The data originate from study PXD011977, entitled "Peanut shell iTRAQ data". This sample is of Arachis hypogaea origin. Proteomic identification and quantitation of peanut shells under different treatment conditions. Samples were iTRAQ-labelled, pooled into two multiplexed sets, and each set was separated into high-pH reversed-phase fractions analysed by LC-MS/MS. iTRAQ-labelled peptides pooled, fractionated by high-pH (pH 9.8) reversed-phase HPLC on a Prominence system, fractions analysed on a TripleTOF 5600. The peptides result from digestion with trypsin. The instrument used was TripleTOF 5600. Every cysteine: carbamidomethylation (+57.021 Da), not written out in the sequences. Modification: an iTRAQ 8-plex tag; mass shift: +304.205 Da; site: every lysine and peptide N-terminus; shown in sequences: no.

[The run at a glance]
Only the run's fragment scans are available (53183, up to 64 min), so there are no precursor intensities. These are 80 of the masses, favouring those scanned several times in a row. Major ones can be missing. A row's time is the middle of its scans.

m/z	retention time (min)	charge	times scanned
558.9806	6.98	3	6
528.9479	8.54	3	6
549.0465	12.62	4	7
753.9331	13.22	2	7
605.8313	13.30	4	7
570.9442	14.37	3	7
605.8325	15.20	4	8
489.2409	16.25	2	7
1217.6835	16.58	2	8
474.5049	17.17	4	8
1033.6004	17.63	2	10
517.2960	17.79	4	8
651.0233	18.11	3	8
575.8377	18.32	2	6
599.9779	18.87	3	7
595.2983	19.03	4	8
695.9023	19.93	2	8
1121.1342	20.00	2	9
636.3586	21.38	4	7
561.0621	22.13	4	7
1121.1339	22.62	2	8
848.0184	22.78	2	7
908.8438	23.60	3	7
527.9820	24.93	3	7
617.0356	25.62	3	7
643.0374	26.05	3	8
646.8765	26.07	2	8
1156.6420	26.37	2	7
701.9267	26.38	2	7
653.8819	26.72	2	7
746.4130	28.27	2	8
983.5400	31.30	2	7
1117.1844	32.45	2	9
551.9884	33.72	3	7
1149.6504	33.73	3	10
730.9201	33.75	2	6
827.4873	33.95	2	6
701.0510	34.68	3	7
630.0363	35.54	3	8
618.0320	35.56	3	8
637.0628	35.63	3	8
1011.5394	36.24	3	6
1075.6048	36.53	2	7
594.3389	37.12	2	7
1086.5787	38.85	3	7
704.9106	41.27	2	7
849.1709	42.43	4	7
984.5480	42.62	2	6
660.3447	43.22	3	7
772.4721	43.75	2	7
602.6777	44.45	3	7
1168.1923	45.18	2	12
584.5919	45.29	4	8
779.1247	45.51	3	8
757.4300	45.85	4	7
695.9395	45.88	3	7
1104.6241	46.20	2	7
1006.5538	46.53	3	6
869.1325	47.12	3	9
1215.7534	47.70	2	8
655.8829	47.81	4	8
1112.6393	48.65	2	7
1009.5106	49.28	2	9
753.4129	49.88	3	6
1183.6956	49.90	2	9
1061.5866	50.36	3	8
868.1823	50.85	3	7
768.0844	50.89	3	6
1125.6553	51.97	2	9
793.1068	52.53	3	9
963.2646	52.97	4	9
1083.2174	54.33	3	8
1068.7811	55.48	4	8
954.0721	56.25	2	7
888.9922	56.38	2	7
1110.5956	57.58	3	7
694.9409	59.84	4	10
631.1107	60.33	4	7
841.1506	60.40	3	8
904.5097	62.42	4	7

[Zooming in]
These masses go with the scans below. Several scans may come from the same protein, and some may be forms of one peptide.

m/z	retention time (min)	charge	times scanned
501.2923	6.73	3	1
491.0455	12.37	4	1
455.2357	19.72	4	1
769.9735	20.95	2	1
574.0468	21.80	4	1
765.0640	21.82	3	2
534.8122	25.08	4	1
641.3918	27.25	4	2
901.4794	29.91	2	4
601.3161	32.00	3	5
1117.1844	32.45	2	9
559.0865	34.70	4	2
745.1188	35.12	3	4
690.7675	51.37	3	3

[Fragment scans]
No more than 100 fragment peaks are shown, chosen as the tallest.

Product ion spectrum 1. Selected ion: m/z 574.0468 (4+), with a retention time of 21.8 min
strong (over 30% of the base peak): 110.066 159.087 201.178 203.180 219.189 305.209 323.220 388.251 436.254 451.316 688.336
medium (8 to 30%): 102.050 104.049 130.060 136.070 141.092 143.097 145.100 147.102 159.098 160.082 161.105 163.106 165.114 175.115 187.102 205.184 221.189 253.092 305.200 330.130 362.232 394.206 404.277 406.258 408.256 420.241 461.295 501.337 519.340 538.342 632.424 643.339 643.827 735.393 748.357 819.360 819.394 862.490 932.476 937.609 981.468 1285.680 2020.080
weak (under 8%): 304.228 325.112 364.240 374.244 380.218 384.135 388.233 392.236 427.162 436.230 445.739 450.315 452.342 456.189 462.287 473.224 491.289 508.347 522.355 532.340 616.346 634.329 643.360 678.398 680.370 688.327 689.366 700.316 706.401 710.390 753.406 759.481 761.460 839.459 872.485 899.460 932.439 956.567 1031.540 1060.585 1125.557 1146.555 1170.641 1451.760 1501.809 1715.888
Peaks accounted for: [(451.316, "y1"), (538.342, "y2"), (899.460, "y5"), (406.258, "b1"), (519.340, "b2"), (632.424, "b3"), (761.460, "b4"), (501.337, "b2-H2O"), (305.209, "tag ion")]
Top candidate: TILEGSNMDEMTESK, 0.90

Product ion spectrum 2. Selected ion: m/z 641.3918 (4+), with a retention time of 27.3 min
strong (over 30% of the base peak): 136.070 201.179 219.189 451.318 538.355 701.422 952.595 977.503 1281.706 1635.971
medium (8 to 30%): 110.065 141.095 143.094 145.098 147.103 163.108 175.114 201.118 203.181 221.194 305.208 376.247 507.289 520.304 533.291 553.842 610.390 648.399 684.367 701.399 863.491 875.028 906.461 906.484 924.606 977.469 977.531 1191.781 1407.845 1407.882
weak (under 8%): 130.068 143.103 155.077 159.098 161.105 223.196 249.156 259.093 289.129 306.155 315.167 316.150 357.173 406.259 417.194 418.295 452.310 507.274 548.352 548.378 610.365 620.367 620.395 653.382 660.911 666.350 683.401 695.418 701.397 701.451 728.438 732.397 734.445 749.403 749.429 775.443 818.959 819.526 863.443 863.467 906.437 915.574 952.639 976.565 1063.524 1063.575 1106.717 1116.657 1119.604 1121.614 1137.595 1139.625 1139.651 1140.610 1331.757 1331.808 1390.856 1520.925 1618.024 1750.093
Peaks accounted for: [(451.318, "y1"), (538.355, "y2"), (701.422, "y3"), (406.259, "b1"), (520.304, "b2"), (952.595, "b3"), (553.842, "b5^2+"), (610.390, "b6^2+"), (660.911, "b7^2+"), (1407.845, "b8"), (1520.925, "b9"), (1635.971, "b10"), (875.028, "b11^2+"), (683.401, "y3-H2O"), (695.418, "b8-H2O^2+"), (924.606, "a3"), (316.150, "int. SLD")]
Top candidate: TNKPGITSLDILYSK, 0.99

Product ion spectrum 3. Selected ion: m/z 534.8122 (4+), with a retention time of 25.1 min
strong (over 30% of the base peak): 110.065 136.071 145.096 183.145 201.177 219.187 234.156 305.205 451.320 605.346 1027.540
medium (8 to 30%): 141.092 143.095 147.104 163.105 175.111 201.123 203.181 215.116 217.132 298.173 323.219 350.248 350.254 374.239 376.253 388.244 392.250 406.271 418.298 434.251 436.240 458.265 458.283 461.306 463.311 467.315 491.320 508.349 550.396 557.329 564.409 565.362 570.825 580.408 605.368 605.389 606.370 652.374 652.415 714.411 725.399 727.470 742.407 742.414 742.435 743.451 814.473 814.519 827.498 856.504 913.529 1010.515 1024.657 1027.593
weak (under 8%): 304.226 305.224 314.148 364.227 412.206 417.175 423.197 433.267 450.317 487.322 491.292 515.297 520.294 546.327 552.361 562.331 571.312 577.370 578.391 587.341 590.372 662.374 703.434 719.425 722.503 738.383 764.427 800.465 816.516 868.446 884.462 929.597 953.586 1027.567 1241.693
Peaks accounted for: none made
Top candidate: unknown

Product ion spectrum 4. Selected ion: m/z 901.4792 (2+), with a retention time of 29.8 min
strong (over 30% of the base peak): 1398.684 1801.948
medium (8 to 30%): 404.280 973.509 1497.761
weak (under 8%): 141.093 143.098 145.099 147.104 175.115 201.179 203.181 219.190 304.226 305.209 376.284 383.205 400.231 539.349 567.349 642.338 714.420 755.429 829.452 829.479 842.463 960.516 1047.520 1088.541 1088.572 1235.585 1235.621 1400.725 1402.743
Peaks accounted for: [(400.231, "y4"), (642.338, "y7"), (755.429, "y8"), (842.463, "y9"), (973.509, "y10"), (1088.541, "y11"), (1235.585, "y12"), (1398.684, "y13"), (404.280, "b1"), (567.349, "b2"), (714.420, "b3"), (829.452, "b4"), (1047.520, "b6"), (383.205, "y4-NH3"), (376.284, "a1"), (539.349, "a2"), (1801.948, "p")]
Top candidate: VYFDMSIGGQPAGR, 0.99

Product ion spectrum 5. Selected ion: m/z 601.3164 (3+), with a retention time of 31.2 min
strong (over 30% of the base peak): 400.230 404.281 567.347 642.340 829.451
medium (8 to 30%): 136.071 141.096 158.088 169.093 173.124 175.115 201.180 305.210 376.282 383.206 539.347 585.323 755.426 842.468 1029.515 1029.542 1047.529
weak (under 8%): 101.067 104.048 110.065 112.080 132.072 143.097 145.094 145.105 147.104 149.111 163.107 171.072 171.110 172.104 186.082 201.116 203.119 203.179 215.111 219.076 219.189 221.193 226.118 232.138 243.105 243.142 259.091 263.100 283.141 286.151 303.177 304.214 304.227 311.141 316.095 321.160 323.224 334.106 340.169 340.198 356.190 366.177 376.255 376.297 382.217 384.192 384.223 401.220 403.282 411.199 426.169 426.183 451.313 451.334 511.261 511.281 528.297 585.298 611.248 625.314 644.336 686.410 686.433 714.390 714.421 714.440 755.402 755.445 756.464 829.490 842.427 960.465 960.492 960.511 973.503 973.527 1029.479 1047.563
Same neutral mass as scan 4, at another charge. Recurring here: scan 4's b3, b4, b6, y4, y7, y8, y9 and y10.
Peaks accounted for: [(232.138, "y2"), (303.177, "y3"), (400.230, "y4"), (528.297, "y5"), (585.323, "y6"), (642.340, "y7"), (755.426, "y8"), (842.468, "y9"), (973.503, "y10"), (404.281, "b1"), (567.347, "b2"), (714.421, "b3"), (829.451, "b4"), (960.492, "b5"), (1047.529, "b6"), (215.111, "y2-NH3"), (286.151, "y3-NH3"), (383.206, "y4-NH3"), (511.261, "y5-NH3"), (625.314, "y7-NH3"), (1029.515, "b6-H2O"), (376.282, "a1"), (539.347, "a2"), (686.410, "a3"), (283.141, "int. GQP"), (311.141, "int. YF"), (426.169, "int. YFD")]
Top candidate: VYFDMSIGGQPAGR, 0.99

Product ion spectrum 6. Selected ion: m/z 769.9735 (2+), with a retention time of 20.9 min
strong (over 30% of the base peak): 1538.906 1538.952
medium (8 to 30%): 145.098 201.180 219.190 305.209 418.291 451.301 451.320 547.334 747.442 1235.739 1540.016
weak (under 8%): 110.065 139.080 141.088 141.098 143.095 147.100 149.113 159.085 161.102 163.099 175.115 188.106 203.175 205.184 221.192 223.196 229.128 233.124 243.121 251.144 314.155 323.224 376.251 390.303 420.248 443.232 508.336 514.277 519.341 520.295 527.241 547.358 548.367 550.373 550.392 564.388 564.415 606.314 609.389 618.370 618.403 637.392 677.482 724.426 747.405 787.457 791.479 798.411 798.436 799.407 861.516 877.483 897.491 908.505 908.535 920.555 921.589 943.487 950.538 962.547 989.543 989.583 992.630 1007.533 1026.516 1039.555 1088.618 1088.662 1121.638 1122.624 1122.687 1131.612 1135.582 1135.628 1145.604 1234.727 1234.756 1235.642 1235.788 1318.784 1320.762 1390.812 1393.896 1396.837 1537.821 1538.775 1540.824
Peaks accounted for: [(451.320, "y1"), (550.392, "y2"), (1121.638, "y7"), (418.291, "b1"), (547.334, "b2"), (618.370, "b3"), (747.405, "b4"), (989.543, "b6"), (1088.618, "b7"), (390.303, "a1"), (519.341, "a2"), (305.209, "tag ion")]
Top candidate: LEAEIEVK, 0.90

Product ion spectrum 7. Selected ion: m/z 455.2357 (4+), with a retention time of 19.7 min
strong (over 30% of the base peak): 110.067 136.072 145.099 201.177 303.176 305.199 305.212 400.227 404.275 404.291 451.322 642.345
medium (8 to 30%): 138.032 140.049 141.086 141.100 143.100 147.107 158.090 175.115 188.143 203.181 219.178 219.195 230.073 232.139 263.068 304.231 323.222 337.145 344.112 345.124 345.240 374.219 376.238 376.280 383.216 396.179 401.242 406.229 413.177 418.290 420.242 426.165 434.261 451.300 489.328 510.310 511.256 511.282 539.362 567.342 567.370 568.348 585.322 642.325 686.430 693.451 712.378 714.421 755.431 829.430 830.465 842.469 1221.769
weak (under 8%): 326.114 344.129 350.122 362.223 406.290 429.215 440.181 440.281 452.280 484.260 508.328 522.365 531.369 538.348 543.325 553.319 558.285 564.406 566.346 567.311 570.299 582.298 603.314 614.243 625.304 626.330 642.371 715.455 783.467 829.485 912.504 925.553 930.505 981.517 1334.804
Compared with scan 4, this peptide measures about 15.97 Da heavier. Recurring here: scan 4's b1, b2, b3, y4, y7 and y8.
Peaks accounted for: [(175.115, "y1"), (232.139, "y2"), (303.176, "y3"), (400.227, "y4"), (585.322, "y6"), (642.325, "y7"), (755.431, "y8"), (404.275, "b1"), (567.342, "b2"), (714.421, "b3"), (829.430, "b4"), (158.090, "y1-NH3"), (511.256, "y5-NH3"), (625.304, "y7-NH3"), (376.280, "a1"), (686.430, "a3"), (426.165, "int. YFD"), (305.212, "tag ion")]
Top candidate: VYFDM[Oxidation]SIGGQPAGR, 0.99

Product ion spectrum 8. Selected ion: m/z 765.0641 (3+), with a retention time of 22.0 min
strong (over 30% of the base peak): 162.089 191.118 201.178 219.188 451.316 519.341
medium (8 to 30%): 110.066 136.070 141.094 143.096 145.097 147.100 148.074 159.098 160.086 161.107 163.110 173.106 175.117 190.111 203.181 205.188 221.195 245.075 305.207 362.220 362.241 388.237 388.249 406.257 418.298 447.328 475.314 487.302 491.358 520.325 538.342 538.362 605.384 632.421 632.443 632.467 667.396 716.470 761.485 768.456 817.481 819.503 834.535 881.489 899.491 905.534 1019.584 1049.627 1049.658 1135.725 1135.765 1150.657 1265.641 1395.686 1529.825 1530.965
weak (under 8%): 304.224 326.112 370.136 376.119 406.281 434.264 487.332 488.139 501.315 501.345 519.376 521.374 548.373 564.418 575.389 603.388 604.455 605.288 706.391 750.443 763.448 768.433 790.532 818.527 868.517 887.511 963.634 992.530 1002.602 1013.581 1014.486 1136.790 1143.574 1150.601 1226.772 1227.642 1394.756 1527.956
The same neutral mass as scan 1, in a different charge state and at about the same time. The peaks in common include that scan's b1, b2, b3, y1 and y2.
Peaks accounted for: [(451.316, "y1"), (538.342, "y2"), (667.396, "y3"), (768.433, "y4"), (899.491, "y5"), (406.257, "b1"), (519.341, "b2"), (632.421, "b3"), (761.485, "b4"), (905.534, "b6"), (1019.584, "b7"), (1150.601, "b8"), (1265.641, "b9"), (750.443, "y4-H2O"), (887.511, "b6-H2O"), (491.358, "a2")]
Top candidate: TILEGSNMDEMTESK, 0.99

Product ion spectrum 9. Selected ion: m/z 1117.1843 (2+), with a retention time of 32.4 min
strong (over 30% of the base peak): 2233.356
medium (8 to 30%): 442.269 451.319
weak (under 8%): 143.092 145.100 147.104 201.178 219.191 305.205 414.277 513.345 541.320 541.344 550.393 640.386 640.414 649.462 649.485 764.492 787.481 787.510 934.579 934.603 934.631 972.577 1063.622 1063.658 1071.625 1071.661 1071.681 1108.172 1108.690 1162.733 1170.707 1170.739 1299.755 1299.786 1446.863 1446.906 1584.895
Peaks accounted for: [(451.319, "y1"), (550.393, "y2"), (649.462, "y3"), (764.492, "y4"), (934.579, "y6"), (1063.622, "y7"), (1446.863, "y11"), (442.269, "b1"), (541.344, "b2"), (640.414, "b3"), (787.481, "b4"), (972.577, "b6"), (1071.625, "b7"), (1170.707, "b8"), (1299.755, "b9"), (1584.895, "b12"), (414.277, "a1"), (513.345, "a2"), (1108.172, "p-H2O^2+")]
Top candidate: HVVFGQVVEGLDVVK, 0.99

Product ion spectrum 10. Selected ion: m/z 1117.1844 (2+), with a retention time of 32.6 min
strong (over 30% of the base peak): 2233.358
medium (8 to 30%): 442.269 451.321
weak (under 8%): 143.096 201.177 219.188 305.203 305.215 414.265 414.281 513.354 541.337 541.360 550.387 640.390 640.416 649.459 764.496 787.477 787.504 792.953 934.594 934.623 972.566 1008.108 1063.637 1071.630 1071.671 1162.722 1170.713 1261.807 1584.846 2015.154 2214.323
Same precursor as scan 9 and at about the same time. The peaks in common include that scan's b7, b8, y1, y2, y3, y4, y6 and y7.
Peaks accounted for: [(451.321, "y1"), (550.387, "y2"), (649.459, "y3"), (764.496, "y4"), (934.594, "y6"), (1063.637, "y7"), (1162.722, "y8"), (442.269, "b1"), (541.337, "b2"), (640.416, "b3"), (787.477, "b4"), (972.566, "b6"), (1071.630, "b7"), (1170.713, "b8"), (1584.846, "b12"), (792.953, "b12^2+"), (414.281, "a1"), (513.354, "a2"), (305.215, "tag ion")]
Top candidate: HVVFGQVVEGLDVVK, 0.99

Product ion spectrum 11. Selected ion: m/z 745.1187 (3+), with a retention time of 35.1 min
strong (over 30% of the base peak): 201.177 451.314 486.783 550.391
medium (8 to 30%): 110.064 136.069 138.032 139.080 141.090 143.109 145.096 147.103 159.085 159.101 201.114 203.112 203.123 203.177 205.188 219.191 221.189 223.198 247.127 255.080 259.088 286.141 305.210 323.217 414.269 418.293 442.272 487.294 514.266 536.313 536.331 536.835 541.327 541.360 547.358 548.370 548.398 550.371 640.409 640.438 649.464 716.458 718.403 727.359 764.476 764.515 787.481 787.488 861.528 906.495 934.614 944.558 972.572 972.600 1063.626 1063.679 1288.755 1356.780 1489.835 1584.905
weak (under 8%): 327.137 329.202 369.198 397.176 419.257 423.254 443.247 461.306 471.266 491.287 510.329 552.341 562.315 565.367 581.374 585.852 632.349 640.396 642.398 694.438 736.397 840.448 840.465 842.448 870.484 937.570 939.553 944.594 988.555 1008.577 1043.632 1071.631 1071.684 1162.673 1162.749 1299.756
The same neutral mass as scan 9, in a different charge state, but 3 min later. Recurring here: scan 9's b6, b7, b9, y1, y2, y3, y4 and y7.
Peaks accounted for: [(451.314, "y1"), (550.391, "y2"), (649.464, "y3"), (764.476, "y4"), (1063.626, "y7"), (442.272, "b1"), (640.409, "b3"), (787.481, "b4"), (972.572, "b6"), (486.783, "b6^2+"), (1071.631, "b7"), (536.313, "b7^2+"), (585.852, "b8^2+"), (1299.756, "b9"), (1356.780, "b10"), (414.269, "a1"), (944.558, "a6"), (1043.632, "a7"), (286.141, "int. VEG")]
Top candidate: HVVFGQVVEGLDVVK, 0.99

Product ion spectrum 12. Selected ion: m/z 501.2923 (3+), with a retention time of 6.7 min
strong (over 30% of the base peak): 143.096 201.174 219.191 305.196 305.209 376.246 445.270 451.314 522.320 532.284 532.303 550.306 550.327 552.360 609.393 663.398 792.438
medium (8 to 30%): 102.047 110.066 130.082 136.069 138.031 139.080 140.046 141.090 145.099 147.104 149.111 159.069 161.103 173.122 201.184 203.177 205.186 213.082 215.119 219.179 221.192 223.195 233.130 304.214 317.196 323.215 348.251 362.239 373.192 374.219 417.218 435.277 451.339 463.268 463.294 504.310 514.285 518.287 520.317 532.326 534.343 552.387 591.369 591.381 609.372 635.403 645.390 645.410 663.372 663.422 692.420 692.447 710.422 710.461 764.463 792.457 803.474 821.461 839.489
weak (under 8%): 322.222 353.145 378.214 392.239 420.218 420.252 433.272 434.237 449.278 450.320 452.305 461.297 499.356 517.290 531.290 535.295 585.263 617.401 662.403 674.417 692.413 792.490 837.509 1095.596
Peaks accounted for: [(451.314, "y1"), (552.360, "y2"), (609.393, "y3"), (305.196, "y3^2+"), (710.422, "y4"), (839.489, "y5"), (376.246, "b1"), (550.306, "b3"), (663.398, "b4"), (792.438, "b5"), (534.343, "y2-H2O"), (591.381, "y3-H2O"), (692.420, "y4-H2O"), (821.461, "y5-H2O"), (445.270, "b2-H2O"), (532.303, "b3-H2O"), (645.390, "b4-H2O"), (348.251, "a1"), (435.277, "a2"), (522.320, "a3"), (635.403, "a4"), (305.209, "tag ion")]
Top candidate: ASSIETGTK, 0.99

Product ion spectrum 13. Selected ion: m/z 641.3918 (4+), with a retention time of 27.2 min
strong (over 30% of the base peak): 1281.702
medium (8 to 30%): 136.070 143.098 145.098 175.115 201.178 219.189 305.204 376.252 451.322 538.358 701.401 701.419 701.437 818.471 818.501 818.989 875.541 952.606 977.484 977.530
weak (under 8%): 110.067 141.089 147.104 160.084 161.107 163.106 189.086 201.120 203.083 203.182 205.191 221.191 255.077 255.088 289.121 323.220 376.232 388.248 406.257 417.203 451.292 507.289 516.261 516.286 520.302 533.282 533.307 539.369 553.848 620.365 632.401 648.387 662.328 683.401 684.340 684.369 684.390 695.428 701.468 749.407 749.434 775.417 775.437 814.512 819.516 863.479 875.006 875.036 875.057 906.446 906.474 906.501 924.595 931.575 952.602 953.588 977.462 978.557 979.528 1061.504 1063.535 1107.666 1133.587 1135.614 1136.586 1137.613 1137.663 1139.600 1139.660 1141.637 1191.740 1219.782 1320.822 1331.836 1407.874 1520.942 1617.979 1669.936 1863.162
The same precursor as scan 2 and at about the same time. Recurring here: that scan's b3, b5^2+, b8, b9, b11^2+, y1, y2 and y3.
Peaks accounted for: [(451.322, "y1"), (538.358, "y2"), (701.419, "y3"), (814.512, "y4"), (406.257, "b1"), (520.302, "b2"), (952.602, "b3"), (553.848, "b5^2+"), (1219.782, "b6"), (1320.822, "b7"), (1407.874, "b8"), (1520.942, "b9"), (818.471, "b10^2+"), (875.036, "b11^2+"), (931.575, "b12^2+"), (683.401, "y3-H2O"), (684.390, "y3-NH3"), (1137.663, "y7-H2O"), (695.428, "b8-H2O^2+"), (1617.979, "b10-H2O"), (924.595, "a3")]
Top candidate: TNKPGITSLDILYSK, 0.99

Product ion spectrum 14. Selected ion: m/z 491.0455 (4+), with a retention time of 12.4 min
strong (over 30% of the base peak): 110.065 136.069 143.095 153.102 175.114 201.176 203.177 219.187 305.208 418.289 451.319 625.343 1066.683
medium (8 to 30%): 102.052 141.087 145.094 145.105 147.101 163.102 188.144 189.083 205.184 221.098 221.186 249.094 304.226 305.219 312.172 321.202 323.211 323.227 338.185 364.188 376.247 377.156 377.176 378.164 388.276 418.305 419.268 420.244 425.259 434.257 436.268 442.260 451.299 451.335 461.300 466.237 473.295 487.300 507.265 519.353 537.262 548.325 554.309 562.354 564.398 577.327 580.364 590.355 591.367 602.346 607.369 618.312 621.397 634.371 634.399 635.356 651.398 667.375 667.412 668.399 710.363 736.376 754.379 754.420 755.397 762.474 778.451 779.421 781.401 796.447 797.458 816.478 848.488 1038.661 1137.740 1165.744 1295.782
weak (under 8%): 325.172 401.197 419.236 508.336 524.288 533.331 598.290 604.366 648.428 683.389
Peaks accounted for: [(451.319, "y1"), (580.364, "y2"), (796.447, "y4"), (418.289, "b1"), (519.353, "b2"), (634.371, "b3"), (1066.683, "b4"), (1165.744, "b5"), (562.354, "y2-H2O"), (779.421, "y4-NH3"), (797.458, "y4 iso1")]
Top candidate: LTDKVESEK, 0.90

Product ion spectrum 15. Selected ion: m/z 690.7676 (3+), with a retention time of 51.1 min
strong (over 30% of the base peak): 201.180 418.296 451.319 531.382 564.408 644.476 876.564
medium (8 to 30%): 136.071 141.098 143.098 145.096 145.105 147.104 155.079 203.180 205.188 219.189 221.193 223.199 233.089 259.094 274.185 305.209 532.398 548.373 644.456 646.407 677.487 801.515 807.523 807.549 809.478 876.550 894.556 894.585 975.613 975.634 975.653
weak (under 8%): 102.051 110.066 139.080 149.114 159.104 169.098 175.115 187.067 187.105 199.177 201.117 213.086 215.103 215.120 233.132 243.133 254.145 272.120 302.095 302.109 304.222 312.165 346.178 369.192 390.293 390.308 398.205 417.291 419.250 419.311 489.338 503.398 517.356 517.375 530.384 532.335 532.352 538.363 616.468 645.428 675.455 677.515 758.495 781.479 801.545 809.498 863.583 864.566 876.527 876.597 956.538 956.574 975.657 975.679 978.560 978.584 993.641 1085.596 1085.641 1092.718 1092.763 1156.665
Peaks accounted for: [(451.319, "y1"), (564.408, "y2"), (677.487, "y3"), (978.584, "y6"), (418.296, "b1"), (531.382, "b2"), (644.456, "b3"), (807.523, "b4"), (894.556, "b5"), (993.641, "b6"), (1092.718, "b7"), (876.550, "b5-H2O"), (975.613, "b6-H2O"), (390.308, "a1"), (616.468, "a3")]
Top candidate: IIIYSVVDGELLK, 0.99

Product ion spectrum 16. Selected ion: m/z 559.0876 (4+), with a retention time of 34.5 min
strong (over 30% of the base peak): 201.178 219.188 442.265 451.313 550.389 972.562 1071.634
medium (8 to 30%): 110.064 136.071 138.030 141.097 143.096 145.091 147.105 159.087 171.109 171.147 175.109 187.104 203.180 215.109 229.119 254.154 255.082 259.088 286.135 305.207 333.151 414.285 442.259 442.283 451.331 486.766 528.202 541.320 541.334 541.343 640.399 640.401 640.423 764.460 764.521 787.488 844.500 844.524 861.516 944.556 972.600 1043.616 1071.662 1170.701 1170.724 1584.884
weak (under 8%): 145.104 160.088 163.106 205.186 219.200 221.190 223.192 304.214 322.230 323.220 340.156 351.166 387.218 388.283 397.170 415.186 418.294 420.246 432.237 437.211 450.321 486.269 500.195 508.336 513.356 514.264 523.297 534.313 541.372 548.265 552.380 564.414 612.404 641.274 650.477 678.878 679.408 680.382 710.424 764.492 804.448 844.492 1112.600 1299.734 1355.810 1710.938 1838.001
Same neutral mass as scan 11, at another charge. Shared peaks include that scan's b3, b4, b6, b7, b9, y1, y2 and y4.
Peaks accounted for: [(451.313, "y1"), (550.389, "y2"), (764.492, "y4"), (442.265, "b1"), (541.343, "b2"), (640.401, "b3"), (787.488, "b4"), (844.500, "b5"), (972.562, "b6"), (1071.634, "b7"), (1170.701, "b8"), (1299.734, "b9"), (678.878, "b10^2+"), (1584.884, "b12"), (414.285, "a1"), (612.404, "a3"), (415.186, "int. EGLD")]
Top candidate: HVVFGQVVEGLDVVK, 0.99

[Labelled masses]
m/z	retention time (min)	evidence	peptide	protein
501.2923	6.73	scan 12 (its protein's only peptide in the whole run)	ASSIETGTK	RRM domain-containing protein (A0A445BVK4) (rests on one peptide)
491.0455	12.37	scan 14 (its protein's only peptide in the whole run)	LTDKVESEK	GB1/RHD3-type G domain-containing protein (A0A445DQX3) (rests on one peptide)
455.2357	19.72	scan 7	VYFDM[Oxidation]SIGGQPAGR	CYC
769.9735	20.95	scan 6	LEAEIEVK	Bet v I/Major latex protein domain-containing protein (A0A445DPE8)
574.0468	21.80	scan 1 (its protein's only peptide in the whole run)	TILEGSNMDEMTESK	DEK-C domain-containing protein (A0A445DVC6) (rests on one peptide)
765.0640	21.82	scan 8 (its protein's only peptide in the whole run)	TILEGSNMDEMTESK	DEK-C domain-containing protein (A0A445DVC6) (rests on one peptide)
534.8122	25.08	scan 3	unknown	-
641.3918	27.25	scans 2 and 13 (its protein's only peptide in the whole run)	TNKPGITSLDILYSK	Pre-mRNA-processing factor 19 (A0A445AGV9) (rests on one peptide)
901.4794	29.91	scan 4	VYFDMSIGGQPAGR	CYC
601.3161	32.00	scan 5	VYFDMSIGGQPAGR	CYC
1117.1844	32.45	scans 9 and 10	HVVFGQVVEGLDVVK	CYC
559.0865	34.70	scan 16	HVVFGQVVEGLDVVK	CYC
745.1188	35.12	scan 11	HVVFGQVVEGLDVVK	CYC
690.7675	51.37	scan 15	IIIYSVVDGELLK	Bet v I/Major latex protein domain-containing protein (A0A445DPE8)

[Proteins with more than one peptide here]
- Scans 4, 5, 7, 9, 10, 11 and 16: 2 peptides of Peptidyl-prolyl cis-trans isomerase (CYC, G9HPX8). These scans cover residues 6-19 and 133-147 of its 172 residues.
- Scans 6 and 15: 2 peptides of Bet v I/Major latex protein domain-containing protein (Ahy_A03g011044, A0A445DPE8). These scans cover residues 8-15 and 84-96 of its 155 residues.